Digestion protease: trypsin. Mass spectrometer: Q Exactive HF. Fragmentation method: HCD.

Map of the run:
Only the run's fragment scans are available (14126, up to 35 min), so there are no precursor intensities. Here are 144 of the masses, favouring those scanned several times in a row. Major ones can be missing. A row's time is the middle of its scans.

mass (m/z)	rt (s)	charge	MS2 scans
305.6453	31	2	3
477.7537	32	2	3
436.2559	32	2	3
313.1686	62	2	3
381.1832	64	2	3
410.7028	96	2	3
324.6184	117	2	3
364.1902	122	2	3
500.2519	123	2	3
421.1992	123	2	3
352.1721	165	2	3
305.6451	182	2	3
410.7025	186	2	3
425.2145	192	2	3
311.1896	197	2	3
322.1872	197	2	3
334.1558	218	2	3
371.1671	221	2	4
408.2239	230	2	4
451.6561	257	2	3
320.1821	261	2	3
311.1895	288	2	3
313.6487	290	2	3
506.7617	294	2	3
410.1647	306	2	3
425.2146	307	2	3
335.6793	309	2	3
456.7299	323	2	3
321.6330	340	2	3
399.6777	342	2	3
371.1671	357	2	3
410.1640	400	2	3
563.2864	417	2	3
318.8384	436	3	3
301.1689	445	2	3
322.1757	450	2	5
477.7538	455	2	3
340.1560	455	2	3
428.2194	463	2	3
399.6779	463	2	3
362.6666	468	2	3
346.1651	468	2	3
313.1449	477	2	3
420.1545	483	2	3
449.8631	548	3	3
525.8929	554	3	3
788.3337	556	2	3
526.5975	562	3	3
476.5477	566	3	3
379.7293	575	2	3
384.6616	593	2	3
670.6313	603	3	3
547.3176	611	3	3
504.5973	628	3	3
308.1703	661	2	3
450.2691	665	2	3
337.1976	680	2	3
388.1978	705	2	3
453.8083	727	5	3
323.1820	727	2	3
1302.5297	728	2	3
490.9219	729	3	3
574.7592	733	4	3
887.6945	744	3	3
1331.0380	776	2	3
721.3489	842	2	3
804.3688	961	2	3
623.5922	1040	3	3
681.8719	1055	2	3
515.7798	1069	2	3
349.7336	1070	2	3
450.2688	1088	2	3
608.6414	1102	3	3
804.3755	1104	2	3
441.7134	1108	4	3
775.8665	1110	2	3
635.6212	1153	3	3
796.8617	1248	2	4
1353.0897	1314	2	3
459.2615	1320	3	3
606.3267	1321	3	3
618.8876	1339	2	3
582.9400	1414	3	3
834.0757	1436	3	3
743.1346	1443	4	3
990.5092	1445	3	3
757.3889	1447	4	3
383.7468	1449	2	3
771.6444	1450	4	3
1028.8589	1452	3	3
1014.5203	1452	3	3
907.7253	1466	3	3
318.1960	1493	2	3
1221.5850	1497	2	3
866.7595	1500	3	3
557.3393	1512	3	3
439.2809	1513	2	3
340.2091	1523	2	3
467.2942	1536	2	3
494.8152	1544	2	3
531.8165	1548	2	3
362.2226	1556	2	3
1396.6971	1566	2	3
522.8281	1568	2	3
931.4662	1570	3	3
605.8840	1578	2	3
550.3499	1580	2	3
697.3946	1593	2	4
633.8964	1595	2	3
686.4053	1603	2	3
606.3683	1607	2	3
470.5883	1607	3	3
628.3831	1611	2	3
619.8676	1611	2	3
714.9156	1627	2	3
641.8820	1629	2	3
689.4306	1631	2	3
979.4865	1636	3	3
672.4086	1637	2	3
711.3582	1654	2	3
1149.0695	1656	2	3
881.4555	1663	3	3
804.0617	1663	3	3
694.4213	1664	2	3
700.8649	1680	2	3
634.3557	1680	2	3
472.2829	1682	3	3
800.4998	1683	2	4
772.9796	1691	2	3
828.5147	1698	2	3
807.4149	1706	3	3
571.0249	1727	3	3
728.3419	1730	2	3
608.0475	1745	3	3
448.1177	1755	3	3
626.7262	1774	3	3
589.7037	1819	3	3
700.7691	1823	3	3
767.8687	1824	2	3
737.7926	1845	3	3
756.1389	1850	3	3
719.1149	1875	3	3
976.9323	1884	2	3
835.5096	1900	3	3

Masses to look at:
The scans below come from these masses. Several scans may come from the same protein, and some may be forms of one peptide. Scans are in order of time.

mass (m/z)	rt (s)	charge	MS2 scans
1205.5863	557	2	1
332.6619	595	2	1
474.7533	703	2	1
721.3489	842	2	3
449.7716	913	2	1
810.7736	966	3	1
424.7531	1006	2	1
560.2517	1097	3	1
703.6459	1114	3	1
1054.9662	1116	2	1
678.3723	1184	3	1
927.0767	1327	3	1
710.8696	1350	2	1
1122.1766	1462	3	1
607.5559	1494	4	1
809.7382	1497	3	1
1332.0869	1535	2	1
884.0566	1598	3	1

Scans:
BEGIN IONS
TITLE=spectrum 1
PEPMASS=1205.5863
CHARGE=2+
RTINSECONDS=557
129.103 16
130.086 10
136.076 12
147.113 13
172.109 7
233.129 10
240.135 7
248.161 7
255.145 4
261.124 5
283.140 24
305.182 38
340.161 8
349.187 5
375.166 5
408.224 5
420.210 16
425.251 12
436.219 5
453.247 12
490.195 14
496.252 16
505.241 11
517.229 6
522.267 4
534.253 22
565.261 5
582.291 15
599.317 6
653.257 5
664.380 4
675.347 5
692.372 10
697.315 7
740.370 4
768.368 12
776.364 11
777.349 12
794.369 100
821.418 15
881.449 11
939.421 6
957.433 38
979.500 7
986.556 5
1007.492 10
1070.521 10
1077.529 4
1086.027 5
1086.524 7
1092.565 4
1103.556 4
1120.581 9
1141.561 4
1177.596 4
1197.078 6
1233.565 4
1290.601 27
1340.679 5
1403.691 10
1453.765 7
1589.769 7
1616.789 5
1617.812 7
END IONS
Assignment: unidentified

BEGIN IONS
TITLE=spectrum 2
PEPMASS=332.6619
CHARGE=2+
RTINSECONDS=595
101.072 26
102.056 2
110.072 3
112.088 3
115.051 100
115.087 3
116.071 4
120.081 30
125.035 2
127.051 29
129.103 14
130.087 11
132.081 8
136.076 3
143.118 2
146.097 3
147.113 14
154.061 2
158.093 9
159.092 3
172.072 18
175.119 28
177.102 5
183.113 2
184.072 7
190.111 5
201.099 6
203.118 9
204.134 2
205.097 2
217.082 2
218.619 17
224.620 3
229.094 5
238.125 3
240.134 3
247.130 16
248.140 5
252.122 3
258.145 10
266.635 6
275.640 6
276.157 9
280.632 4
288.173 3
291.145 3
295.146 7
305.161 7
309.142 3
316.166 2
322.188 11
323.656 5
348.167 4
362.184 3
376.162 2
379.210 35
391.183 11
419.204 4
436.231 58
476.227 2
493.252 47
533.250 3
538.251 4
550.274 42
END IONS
Assignment: GGGGGGFR
Confidence: 80%
Alternatives: [Carbamidomethyl]-GGGGGFR (prob. 10%)
More than one peptide fits the precursor and some of the fragments.
Peak annotations, taking the likeliest candidate:
y1 +R	175.119
y2 +F	322.188
y3 +G	379.210
y4 +G	436.231
y4++	218.619
y5 +G	493.252
y5++	247.130
y6 +G	550.274
y6++	275.640
b2 +GG	115.051
b3 +G	172.072
b4 +G	229.094
y1-NH3	158.093
y2-NH3	305.161
y3-NH3	362.184
y4-NH3	419.204
y5-NH3	476.227
y6-NH3	533.250
b3-H2O	154.061
a4	201.099
parent-H2O++	323.656
internal GF-CO	177.102
internal GF	205.097
immonium R-NH3	112.088
immonium F	120.081

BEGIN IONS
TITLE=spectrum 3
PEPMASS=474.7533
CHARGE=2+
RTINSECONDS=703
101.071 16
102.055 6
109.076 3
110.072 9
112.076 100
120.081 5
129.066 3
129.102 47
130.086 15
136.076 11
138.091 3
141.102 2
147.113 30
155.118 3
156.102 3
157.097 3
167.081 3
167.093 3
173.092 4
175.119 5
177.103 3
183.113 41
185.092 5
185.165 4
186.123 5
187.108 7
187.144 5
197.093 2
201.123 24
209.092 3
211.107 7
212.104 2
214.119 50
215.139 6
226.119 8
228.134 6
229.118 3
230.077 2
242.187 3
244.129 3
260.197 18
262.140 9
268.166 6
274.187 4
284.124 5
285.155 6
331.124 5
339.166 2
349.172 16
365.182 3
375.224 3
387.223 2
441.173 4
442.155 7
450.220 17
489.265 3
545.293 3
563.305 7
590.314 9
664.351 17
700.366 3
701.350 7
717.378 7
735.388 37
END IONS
Assignment: GK[Formyl]ATLTSDK
Confidence: 85%
Alternatives: [Formyl]-GKATLTSDK (prob. 5%)
The site of the modification is ambiguous.
Peak annotations, taking the likeliest candidate:
y1 +K	147.113
y2 +D	262.140
y3 +S	349.172
y4 +T	450.220
y5 +L	563.305
y6 +T	664.351
y7 +A	735.388
b2 +GK[Formyl]	214.119
b3 +A	285.155
y1-H2O	129.102
y1-NH3	130.086
y2-H2O	244.129
y5-H2O	545.293
y7-H2O	717.378
b2-NH3	197.093
b4-NH3++	185.092
a2	186.123
internal ATLT	387.223

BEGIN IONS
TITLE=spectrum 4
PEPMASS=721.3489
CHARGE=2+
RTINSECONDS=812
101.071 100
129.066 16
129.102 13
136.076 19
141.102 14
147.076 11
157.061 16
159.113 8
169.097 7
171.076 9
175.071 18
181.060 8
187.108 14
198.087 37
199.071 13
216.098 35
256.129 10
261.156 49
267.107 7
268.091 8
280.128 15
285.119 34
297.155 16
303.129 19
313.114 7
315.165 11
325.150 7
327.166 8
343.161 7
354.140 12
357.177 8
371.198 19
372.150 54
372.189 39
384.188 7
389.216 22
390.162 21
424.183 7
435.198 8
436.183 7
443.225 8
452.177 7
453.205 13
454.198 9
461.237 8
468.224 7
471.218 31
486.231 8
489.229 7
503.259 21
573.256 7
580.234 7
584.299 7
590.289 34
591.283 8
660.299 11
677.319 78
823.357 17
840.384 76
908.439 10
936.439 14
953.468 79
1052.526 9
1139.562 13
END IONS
Assignment: SSQSVLYSSNQKN
Confidence: 99%
Peak annotations:
y2 +KN	261.156
y3 +Q	389.216
y4 +N	503.259
y5 +S	590.289
y6 +S	677.319
y7 +Y	840.384
y8 +L	953.468
y9 +V	1052.526
y10 +S	1139.562
b2 +SS	175.071
b3 +Q	303.129
b4 +S	390.162
b5 +V	489.229
y3-NH3	372.189
y4-NH3	486.231
y5-NH3	573.256
y6-NH3	660.299
y7-NH3	823.357
y8-NH3	936.439
b2-H2O	157.061
b3-H2O	285.119
b4-H2O	372.150
b5-H2O	471.218
b6-H2O	584.299
a2	147.076
a5	461.237
internal SV-CO	159.113
internal SV-H2O	169.097
internal SV	187.108
internal SQ-H2O	198.087
internal SQ	216.098
internal QSV-H2O	297.155
internal QSV	315.165
internal YSSN	452.177
immonium Q	101.071
immonium Y	136.076

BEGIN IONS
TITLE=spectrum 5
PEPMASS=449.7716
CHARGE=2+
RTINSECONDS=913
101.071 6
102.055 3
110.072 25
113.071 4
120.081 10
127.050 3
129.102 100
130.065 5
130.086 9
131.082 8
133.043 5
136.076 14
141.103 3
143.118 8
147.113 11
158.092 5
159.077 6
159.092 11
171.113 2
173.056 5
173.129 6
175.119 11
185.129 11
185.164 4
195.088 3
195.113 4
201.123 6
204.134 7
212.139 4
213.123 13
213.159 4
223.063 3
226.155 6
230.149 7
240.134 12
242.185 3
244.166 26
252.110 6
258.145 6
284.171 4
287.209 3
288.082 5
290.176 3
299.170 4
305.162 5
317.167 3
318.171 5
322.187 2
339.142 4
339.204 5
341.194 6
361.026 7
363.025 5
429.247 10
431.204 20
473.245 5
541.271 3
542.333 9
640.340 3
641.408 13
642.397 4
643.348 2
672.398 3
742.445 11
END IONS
Assignment: [Carbamyl]-LTVLGQPK
Confidence: 90%
Peak annotations:
y1 +K	147.113
y2 +P	244.166
y4 +GQ	429.247
y5 +L	542.333
y7 +TV	742.445
b2 +[Carbamyl]-LT	258.145
y1-NH3	130.086
y2-H2O	226.155
b2-H2O	240.134
b3-H2O	339.204
a1	129.102
a2	230.149
internal LG-CO	143.118
internal LG	171.113
internal TV-CO	173.129
internal VL-CO	185.164
internal TV	201.123
internal VL	213.159
internal LGQ	299.170
immonium Q	101.071

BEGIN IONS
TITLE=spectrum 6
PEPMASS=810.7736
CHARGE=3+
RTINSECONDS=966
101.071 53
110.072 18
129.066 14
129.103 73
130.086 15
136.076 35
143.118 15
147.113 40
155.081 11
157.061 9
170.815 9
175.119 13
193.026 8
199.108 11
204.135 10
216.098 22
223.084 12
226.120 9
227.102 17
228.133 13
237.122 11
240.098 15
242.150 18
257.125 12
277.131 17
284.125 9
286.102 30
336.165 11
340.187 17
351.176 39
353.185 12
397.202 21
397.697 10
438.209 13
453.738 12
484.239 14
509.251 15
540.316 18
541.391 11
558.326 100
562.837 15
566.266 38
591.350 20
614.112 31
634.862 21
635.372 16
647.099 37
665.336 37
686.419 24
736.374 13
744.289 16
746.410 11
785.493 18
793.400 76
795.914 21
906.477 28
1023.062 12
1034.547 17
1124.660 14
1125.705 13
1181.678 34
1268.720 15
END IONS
Assignment: AGVLSEVHLQQSGPELVKPGASVK
Confidence: 90%
Peak annotations:
y1 +K	147.113
y6	558.326
y7 +K	686.419
y8 +V	785.493
y11 +PEL	1124.660
y11++	562.837
y12 +G	1181.678
y12++	591.350
y13 +S	1268.720
y13++	634.862
b2 +AG	129.066
b3 +V	228.133
b10	1034.547
y1-H2O	129.103
y1-NH3	130.086
y6-H2O	540.316
a2	101.071
internal GAS	216.098
internal PGA	226.120
internal GPE	284.125
internal PEL	340.187
immonium H	110.072

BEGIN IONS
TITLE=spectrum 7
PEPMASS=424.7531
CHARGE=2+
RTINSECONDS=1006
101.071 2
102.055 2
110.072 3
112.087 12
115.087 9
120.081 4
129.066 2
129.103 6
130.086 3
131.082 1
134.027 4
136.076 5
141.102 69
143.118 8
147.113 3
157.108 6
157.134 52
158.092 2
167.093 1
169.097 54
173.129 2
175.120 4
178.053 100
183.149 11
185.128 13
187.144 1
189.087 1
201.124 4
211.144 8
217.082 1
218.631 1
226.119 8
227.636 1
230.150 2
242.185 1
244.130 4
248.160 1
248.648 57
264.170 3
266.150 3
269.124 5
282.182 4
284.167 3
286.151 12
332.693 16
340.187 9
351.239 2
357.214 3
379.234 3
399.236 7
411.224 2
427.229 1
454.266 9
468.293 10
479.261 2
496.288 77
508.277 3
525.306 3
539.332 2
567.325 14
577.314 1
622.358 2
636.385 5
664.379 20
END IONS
Assignment: ALPAPIE[Dehydrated]R
Confidence: 90%
Peak annotations:
y1 +R	175.120
y2 +E[Dehydrated]	286.151
y3 +I	399.236
y4 +P	496.288
y4++	248.648
y5 +A	567.325
y5++	284.167
y6 +P	664.379
y6++	332.693
b2 +AL	185.128
b3 +P	282.182
y1-H2O	157.108
y1-NH3	158.092
y2-NH3	269.124
y4-NH3	479.261
b3-H2O	264.170
a2	157.134
internal PA-CO	141.102
internal PA	169.097
internal LP-CO	183.149
internal LP	211.144
internal PAP	266.150
internal LPAP	379.234
immonium R-NH3	112.087

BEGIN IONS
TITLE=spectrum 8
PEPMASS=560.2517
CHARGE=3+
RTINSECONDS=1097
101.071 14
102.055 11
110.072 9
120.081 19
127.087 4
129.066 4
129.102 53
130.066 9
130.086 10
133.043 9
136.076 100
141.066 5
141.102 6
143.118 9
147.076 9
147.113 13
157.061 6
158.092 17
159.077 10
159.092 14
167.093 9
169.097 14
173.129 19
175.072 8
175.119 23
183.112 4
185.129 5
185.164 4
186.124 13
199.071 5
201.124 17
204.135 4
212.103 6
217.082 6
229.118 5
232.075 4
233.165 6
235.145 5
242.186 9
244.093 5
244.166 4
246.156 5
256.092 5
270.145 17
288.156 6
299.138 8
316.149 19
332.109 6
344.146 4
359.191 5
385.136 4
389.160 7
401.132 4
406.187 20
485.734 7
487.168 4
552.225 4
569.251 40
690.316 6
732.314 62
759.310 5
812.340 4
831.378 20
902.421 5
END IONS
Assignment: SSLASEDSAVYYC[Carbamidomethyl]AR
Confidence: 99%
Peak annotations:
y1 +R	175.119
y2 +A	246.156
y3 +C[Carbamidomethyl]	406.187
y4 +Y	569.251
y5 +Y	732.314
y6 +V	831.378
y7 +A	902.421
b2 +SS	175.072
b3 +L	288.156
b4 +A	359.191
y1-NH3	158.092
y3-NH3	389.160
y4-NH3	552.225
b2-H2O	157.061
b3-H2O	270.145
b8-H2O	759.310
a2	147.076
internal AS-H2O	141.066
internal AS	159.077
internal SL-CO	173.129
internal SL-H2O	183.112
internal LA	185.129
internal SE-H2O	199.071
internal SL	201.124
internal SE	217.082
internal C[Carbamidomethyl]A	232.075
internal SED	332.109
internal YYC[Carbamidomethyl]	487.168
immonium E	102.055
immonium C(cam)	133.043
immonium Y	136.076

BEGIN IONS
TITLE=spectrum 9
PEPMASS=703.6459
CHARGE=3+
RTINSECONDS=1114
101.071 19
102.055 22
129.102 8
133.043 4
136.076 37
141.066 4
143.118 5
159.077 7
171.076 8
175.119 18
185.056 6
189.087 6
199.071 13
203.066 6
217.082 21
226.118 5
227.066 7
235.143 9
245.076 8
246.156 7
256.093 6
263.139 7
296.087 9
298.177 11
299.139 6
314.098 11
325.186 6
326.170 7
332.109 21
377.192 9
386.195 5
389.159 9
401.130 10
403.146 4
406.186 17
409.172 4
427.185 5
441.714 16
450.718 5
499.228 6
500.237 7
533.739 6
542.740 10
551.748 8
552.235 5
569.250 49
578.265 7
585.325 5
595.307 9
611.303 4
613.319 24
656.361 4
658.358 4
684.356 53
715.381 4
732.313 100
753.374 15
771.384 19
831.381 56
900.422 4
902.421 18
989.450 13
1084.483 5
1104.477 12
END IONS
Assignment: MELNSLTSEDSAVYYC[Carbamidomethyl]AR
Confidence: 99%
Peak annotations:
y1 +R	175.119
y2 +A	246.156
y3 +C[Carbamidomethyl]	406.186
y4 +Y	569.250
y5 +Y	732.313
y6 +V	831.381
y7 +A	902.421
y8 +S	989.450
y9 +D	1104.477
y3-NH3	389.159
internal SA-H2O	141.066
internal SA	159.077
internal TS-H2O	171.076
internal DS-H2O	185.056
internal TS	189.087
internal SE-H2O	199.071
internal DS	203.066
internal SE	217.082
internal ED-H2O	227.066
internal VY-CO	235.143
internal ED	245.076
internal VY	263.139
internal SED-H2O	314.098
internal SED	332.109
internal EDSA	403.146
immonium E	102.055
immonium C(cam)	133.043
immonium Y	136.076

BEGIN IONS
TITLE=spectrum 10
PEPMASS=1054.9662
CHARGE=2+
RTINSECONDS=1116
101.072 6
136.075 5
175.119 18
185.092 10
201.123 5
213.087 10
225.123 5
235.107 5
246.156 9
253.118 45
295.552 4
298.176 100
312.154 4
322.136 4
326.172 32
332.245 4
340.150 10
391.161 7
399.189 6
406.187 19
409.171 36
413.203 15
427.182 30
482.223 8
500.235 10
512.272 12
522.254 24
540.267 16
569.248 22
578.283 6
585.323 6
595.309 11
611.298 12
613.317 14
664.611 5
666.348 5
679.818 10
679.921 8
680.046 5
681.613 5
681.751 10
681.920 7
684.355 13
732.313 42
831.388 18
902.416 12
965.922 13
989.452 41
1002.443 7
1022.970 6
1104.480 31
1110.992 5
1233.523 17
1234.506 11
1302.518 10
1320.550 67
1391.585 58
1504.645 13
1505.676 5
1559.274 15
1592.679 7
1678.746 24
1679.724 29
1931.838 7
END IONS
Same neutral mass as scan 9, in a different charge state and at about the same time. Recurring here: scan 9's y2, y3, y4, y5, y6, y7, y8 and y9.
Assignment: MELNSLTSEDSAVYYC[Carbamidomethyl]AR
Confidence: 99%
Peak annotations:
y1 +R	175.119
y2 +A	246.156
y3 +C[Carbamidomethyl]	406.187
y4 +Y	569.248
y5 +Y	732.313
y6 +V	831.388
y7 +A	902.416
y8 +S	989.452
y9 +D	1104.480
y10 +E	1233.523
y11 +S	1320.550
immonium Y	136.075

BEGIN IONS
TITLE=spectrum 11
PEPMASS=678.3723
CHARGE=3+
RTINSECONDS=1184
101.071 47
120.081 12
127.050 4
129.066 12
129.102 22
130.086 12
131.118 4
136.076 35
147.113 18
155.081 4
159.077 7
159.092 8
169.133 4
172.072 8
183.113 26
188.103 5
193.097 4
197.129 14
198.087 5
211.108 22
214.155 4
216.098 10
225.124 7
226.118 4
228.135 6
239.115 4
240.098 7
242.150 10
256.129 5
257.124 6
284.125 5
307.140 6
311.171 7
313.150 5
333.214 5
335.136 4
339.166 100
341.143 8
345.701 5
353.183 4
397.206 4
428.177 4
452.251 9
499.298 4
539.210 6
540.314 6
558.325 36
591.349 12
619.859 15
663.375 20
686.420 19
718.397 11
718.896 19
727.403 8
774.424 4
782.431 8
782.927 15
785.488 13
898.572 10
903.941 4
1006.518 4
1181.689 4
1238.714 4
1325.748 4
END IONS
Assignment: [Gln->pyro-Glu]-QVQLQQSGPQLVRPGTSVK
Confidence: 90%
Peak annotations:
y1 +K	147.113
y3 +SV	333.214
y11	1181.689
y11++	591.349
y12 +G	1238.714
y12++	619.859
y13 +S	1325.748
y13++	663.375
y14++ +Q	727.403
b2 +[Gln->pyro-Glu]-QV	211.108
b3 +Q	339.166
b4 +L	452.251
y1-H2O	129.102
y1-NH3	130.086
y14-H2O++	718.397
y14-NH3++	718.896
y15-H2O++	782.431
y15-NH3++	782.927
b2-H2O	193.097
a2	183.113
a3	311.171
internal GP	155.081
internal GT	159.077
internal QS-CO	188.103
internal QS-H2O	198.087
internal QL-CO	214.155
internal QS	216.098
internal PQ	226.118
internal VQ	228.135
internal QL	242.150
internal PGT	256.129
internal QQ	257.124
immonium Q	101.071

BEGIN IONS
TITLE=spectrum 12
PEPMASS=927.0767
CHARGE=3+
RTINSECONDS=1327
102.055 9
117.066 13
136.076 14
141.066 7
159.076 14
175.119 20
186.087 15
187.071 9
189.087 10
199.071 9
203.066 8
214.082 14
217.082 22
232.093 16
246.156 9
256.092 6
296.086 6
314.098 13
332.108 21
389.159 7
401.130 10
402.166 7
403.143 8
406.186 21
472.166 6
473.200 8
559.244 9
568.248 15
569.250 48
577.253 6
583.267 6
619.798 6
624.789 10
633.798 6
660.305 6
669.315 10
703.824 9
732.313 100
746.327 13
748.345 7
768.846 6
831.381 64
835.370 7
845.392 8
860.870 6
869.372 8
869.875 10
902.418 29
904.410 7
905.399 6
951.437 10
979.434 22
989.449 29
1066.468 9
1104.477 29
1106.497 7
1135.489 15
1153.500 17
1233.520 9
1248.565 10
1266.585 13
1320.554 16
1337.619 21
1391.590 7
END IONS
Assignment: TSSSTAYMELSSLTSEDSAVYYC[Carbamidomethyl]AR
Confidence: 99%
Peak annotations:
y1 +R	175.119
y2 +A	246.156
y3 +C[Carbamidomethyl]	406.186
y4 +Y	569.250
y5 +Y	732.313
y6 +V	831.381
y7 +A	902.418
y8 +S	989.449
y9 +D	1104.477
y10 +E	1233.520
y11 +S	1320.554
y22+++	835.370
b2 +TS	189.087
y3-NH3	389.159
internal SA-H2O	141.066
internal SA	159.076
internal SE-H2O	199.071
internal DS	203.066
internal SE	217.082
internal SED-H2O	314.098
internal SED	332.108
internal EDSA	403.143
immonium E	102.055
immonium Y	136.076

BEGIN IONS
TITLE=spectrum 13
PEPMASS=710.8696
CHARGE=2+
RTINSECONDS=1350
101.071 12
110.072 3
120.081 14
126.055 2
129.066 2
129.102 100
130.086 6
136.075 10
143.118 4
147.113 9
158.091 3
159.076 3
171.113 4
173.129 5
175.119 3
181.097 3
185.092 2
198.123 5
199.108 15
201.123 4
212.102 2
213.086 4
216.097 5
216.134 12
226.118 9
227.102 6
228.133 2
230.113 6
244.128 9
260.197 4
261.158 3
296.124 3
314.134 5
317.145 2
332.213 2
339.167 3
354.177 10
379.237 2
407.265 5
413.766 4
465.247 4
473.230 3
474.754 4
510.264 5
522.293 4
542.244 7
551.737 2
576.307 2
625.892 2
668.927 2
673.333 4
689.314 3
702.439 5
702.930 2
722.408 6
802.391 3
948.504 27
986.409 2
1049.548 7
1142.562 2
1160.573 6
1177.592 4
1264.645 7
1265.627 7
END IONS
Assignment: [Carbamyl]-LSQTPESLDFLK
Confidence: 90%
Peak annotations:
y1 +K	147.113
y2 +L	260.197
y3 +F	407.265
y4 +D	522.293
y6 +SL	722.408
y8 +PE	948.504
y8++	474.754
y9 +T	1049.548
y11 +SQ	1264.645
b2 +[Carbamyl]-LS	244.128
b4 +QT	473.230
y1-NH3	130.086
y10-NH3	1160.573
b2-H2O	226.118
b3-H2O	354.177
a1	129.102
a2	216.134
internal TP-CO	171.113
internal SL-CO	173.129
internal TP-H2O	181.097
internal TP	199.108
internal SL	201.123
internal QT-H2O	212.102
internal SQ	216.097
internal PE	227.102
internal QT	230.113
internal FL	261.158
internal PES-H2O	296.124
internal PES	314.134
internal SQT	317.145
internal PESLD	542.244
internal PESLDF	689.314
immonium Q	101.071
immonium F	120.081

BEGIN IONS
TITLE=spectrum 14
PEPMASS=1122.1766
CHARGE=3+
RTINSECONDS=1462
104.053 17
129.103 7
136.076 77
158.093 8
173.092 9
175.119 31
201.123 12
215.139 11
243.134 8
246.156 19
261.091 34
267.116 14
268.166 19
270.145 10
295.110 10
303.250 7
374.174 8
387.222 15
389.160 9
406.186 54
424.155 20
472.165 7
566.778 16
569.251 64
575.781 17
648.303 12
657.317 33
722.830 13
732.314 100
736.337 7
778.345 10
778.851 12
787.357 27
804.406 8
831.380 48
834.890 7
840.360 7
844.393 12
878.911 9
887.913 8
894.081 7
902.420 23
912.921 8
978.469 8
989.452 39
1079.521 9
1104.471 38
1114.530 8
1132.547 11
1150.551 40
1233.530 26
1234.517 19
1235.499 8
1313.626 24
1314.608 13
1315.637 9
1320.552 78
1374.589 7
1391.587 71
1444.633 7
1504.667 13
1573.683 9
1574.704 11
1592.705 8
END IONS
Relative to scan 8, the neutral mass is about 1685.77 Da heavier. Recurring here: scan 8's y1, y2, y3, y4, y5, y6 and y7.
Assignment: ATLTADKSSSTAYM[Oxidation]Q[Deamidated]LSSLASEDSAVYYC[Carbamidomethyl]AR
Confidence: 90%
Peak annotations:
y1 +R	175.119
y2 +A	246.156
y3 +C[Carbamidomethyl]	406.186
y4 +Y	569.251
y5 +Y	732.314
y6 +V	831.380
y7 +A	902.420
y8 +S	989.452
y9 +D	1104.471
y10 +E	1233.530
y11 +S	1320.552
y12 +A	1391.587
y13 +L	1504.667
b2 +AT	173.092
b4 +LT	387.222
b14++	722.830
b15++ +Q[Deamidated]	787.357
y1-NH3	158.093
y3-NH3	389.160
b3-H2O	268.166
b15-H2O++	778.345
b15-NH3++	778.851
b16-H2O++	834.890
b17-NH3++	878.911
b19-H2O++	978.469
internal LS	201.123
internal TL	215.139
internal Q[Deamidated]L	243.134
immonium M	104.053
immonium Y	136.076

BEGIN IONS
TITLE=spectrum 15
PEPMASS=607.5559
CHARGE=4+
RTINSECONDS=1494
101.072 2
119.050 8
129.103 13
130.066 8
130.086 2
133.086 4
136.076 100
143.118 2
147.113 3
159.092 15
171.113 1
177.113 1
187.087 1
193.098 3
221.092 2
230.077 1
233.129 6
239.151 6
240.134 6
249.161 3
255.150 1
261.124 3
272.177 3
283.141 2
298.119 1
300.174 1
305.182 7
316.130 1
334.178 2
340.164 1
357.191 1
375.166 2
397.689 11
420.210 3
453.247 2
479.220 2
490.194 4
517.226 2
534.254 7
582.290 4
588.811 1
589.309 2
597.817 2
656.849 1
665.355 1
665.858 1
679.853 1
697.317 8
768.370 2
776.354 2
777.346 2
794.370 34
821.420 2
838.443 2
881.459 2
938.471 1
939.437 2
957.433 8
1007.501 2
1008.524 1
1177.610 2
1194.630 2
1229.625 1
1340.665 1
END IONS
Assignment: QKPGQGLEWIGYIYPYNDGTK
Confidence: 40%
Peak annotations:
y1 +K	147.113
y3 +GT	305.182
y4 +D	420.210
y5 +N	534.254
y6 +Y	697.317
y7 +P	794.370
y7++	397.689
y8 +Y	957.433
y8++	479.220
b8	838.443
b11 +WIG	1194.630
b11++	597.817
y1-H2O	129.103
y1-NH3	130.086
y5-NH3	517.226
y7-H2O	776.354
y7-NH3	777.346
b2-H2O	239.151
b2-NH3	240.134
b8-NH3	821.420
b9-NH3	1007.501
b11-NH3	1177.610
b11-H2O++	588.811
b11-NH3++	589.309
b12-NH3	1340.665
b16-H2O++	938.471
a1	101.072
internal GL-CO	143.118
internal GL	171.113
internal GY-CO	193.098
internal GY	221.092
internal ND	230.077
internal YP-CO	233.129
internal YP	261.124
internal WI-CO	272.177
internal PGQ	283.141
internal EW-H2O	298.119
internal WI	300.174
internal EW	316.130
internal IGY	334.178
internal PGQG	340.164
internal WIG	357.191
internal PYN	375.166
internal PGQGL	453.247
internal PYND	490.194
internal PGQGLE	582.290
immonium Y	136.076
immonium W	159.092

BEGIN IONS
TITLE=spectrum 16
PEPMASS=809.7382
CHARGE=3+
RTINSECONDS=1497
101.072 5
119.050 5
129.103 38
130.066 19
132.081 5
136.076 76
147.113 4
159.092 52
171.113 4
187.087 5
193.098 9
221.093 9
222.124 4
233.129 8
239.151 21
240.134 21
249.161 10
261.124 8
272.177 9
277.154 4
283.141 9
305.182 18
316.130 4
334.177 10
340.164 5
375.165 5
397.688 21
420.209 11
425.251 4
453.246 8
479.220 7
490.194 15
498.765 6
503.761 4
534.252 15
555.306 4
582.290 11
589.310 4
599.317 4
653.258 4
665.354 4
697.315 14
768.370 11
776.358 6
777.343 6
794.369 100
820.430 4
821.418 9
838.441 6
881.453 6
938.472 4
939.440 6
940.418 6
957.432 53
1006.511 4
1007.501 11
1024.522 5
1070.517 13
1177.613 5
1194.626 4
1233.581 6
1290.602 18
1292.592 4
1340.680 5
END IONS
Assignment: QKPGQGLEWIGYIYPYNDGTK
Confidence: 75%
Peak annotations:
y1 +K	147.113
y3 +GT	305.182
y4 +D	420.209
y5 +N	534.252
y6 +Y	697.315
y7 +P	794.369
y7++	397.688
y8 +Y	957.432
y8++	479.220
y9 +I	1070.517
y10 +Y	1233.581
y11 +G	1290.602
b8	838.441
b9 +W	1024.522
b11 +IG	1194.626
y1-H2O	129.103
y7-H2O	776.358
y7-NH3	777.343
b2-H2O	239.151
b2-NH3	240.134
b8-H2O	820.430
b8-NH3	821.418
b9-H2O	1006.511
b9-NH3	1007.501
b9-H2O++	503.761
b11-NH3++	589.310
b16-H2O++	938.472
a1	101.072
internal GL	171.113
internal GY-CO	193.098
internal GY	221.093
internal YP-CO	233.129
internal YI-CO	249.161
internal YP	261.124
internal YI	277.154
internal PGQ	283.141
internal EW	316.130
internal IGY	334.177
internal PGQG	340.164
internal PYN	375.165
internal PGQGL	453.246
internal PYND	490.194
internal PGQGLE	582.290
immonium Y	136.076
immonium W	159.092

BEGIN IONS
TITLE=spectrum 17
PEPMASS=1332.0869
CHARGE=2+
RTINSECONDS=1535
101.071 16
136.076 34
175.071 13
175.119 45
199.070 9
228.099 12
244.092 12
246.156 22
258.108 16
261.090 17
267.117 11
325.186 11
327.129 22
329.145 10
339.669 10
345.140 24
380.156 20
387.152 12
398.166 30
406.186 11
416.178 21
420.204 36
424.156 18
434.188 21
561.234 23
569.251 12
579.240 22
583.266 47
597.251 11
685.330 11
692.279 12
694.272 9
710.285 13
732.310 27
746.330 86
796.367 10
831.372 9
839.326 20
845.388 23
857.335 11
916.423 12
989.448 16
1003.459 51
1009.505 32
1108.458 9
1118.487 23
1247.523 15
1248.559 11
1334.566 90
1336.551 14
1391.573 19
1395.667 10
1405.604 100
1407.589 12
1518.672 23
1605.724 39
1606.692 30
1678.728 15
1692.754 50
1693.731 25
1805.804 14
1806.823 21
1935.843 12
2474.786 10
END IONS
Assignment: SSSTAYM[Oxidation]GLSNLTSEDSAVYYC[Propionamide]AR
Confidence: 90%
Peak annotations:
y1 +R	175.119
y2 +A	246.156
y3 +C[Propionamide]	420.204
y4 +Y	583.266
y5 +Y	746.330
y6 +V	845.388
y7 +A	916.423
y8 +S	1003.459
y9 +D	1118.487
y10 +E	1247.523
y11 +S	1334.566
b2 +SS	175.071
b5 +STA	434.188
b6 +Y	597.251
b3-H2O	244.092
b4-H2O	345.140
b5-H2O	416.178
b6-H2O	579.240
immonium Y	136.076

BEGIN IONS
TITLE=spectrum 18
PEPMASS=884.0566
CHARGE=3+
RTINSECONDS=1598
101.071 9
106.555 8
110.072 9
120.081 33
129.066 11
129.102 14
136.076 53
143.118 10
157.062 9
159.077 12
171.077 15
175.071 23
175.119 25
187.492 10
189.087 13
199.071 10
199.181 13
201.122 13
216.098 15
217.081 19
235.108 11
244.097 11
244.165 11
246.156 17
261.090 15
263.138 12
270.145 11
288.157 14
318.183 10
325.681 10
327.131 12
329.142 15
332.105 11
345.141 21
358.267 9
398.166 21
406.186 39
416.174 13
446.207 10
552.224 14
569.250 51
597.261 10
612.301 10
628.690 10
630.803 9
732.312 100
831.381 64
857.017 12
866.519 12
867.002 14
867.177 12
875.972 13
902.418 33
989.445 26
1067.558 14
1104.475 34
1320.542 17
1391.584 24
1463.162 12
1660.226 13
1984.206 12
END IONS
Assignment: SSSTAYM[Oxidation]GLSNLTSEDSAVYYC[Carbamidomethyl]AR with an M+1 precursor
Confidence: 98%
Peak annotations:
y1 +R	175.119
y2 +A	246.156
y3 +C[Carbamidomethyl]	406.186
y4 +Y	569.250
y5 +Y	732.312
y6 +V	831.381
y7 +A	902.418
y8 +S	989.445
y9 +D	1104.475
y11 +SE	1320.542
b2 +SS	175.071
y4-NH3	552.224
b2-H2O	157.062
b4-H2O	345.141
b5-H2O	416.174
internal SA	159.077
internal ST-H2O	171.077
internal ST	189.087
internal SE-H2O	199.071
internal LS	201.122
internal SE	217.081
internal AY	235.108
internal VY	263.138
internal YY	327.131
immonium Y	136.076

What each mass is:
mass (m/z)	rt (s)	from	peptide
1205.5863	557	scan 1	no label
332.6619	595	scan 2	GGGGGGFR (uncertain)
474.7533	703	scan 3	GK[Formyl]ATLTSDK (site uncertain)
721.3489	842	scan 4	SSQSVLYSSNQKN
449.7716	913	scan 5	[Carbamyl]-LTVLGQPK
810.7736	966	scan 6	AGVLSEVHLQQSGPELVKPGASVK
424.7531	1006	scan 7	ALPAPIE[Dehydrated]R
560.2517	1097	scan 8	SSLASEDSAVYYC[Carbamidomethyl]AR
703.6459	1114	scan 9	MELNSLTSEDSAVYYC[Carbamidomethyl]AR
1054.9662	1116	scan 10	MELNSLTSEDSAVYYC[Carbamidomethyl]AR
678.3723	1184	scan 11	[Gln->pyro-Glu]-QVQLQQSGPQLVRPGTSVK
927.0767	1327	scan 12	TSSSTAYMELSSLTSEDSAVYYC[Carbamidomethyl]AR
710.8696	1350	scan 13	[Carbamyl]-LSQTPESLDFLK
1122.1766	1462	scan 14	ATLTADKSSSTAYM[Oxidation]Q[Deamidated]LSSLASEDSAVYYC[Carbamidomethyl]AR
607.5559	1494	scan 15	QKPGQGLEWIGYIYPYNDGTK (only a guess)
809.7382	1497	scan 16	QKPGQGLEWIGYIYPYNDGTK (uncertain)
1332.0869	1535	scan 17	SSSTAYM[Oxidation]GLSNLTSEDSAVYYC[Propionamide]AR
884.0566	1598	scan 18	SSSTAYM[Oxidation]GLSNLTSEDSAVYYC[Carbamidomethyl]AR with an M+1 precursor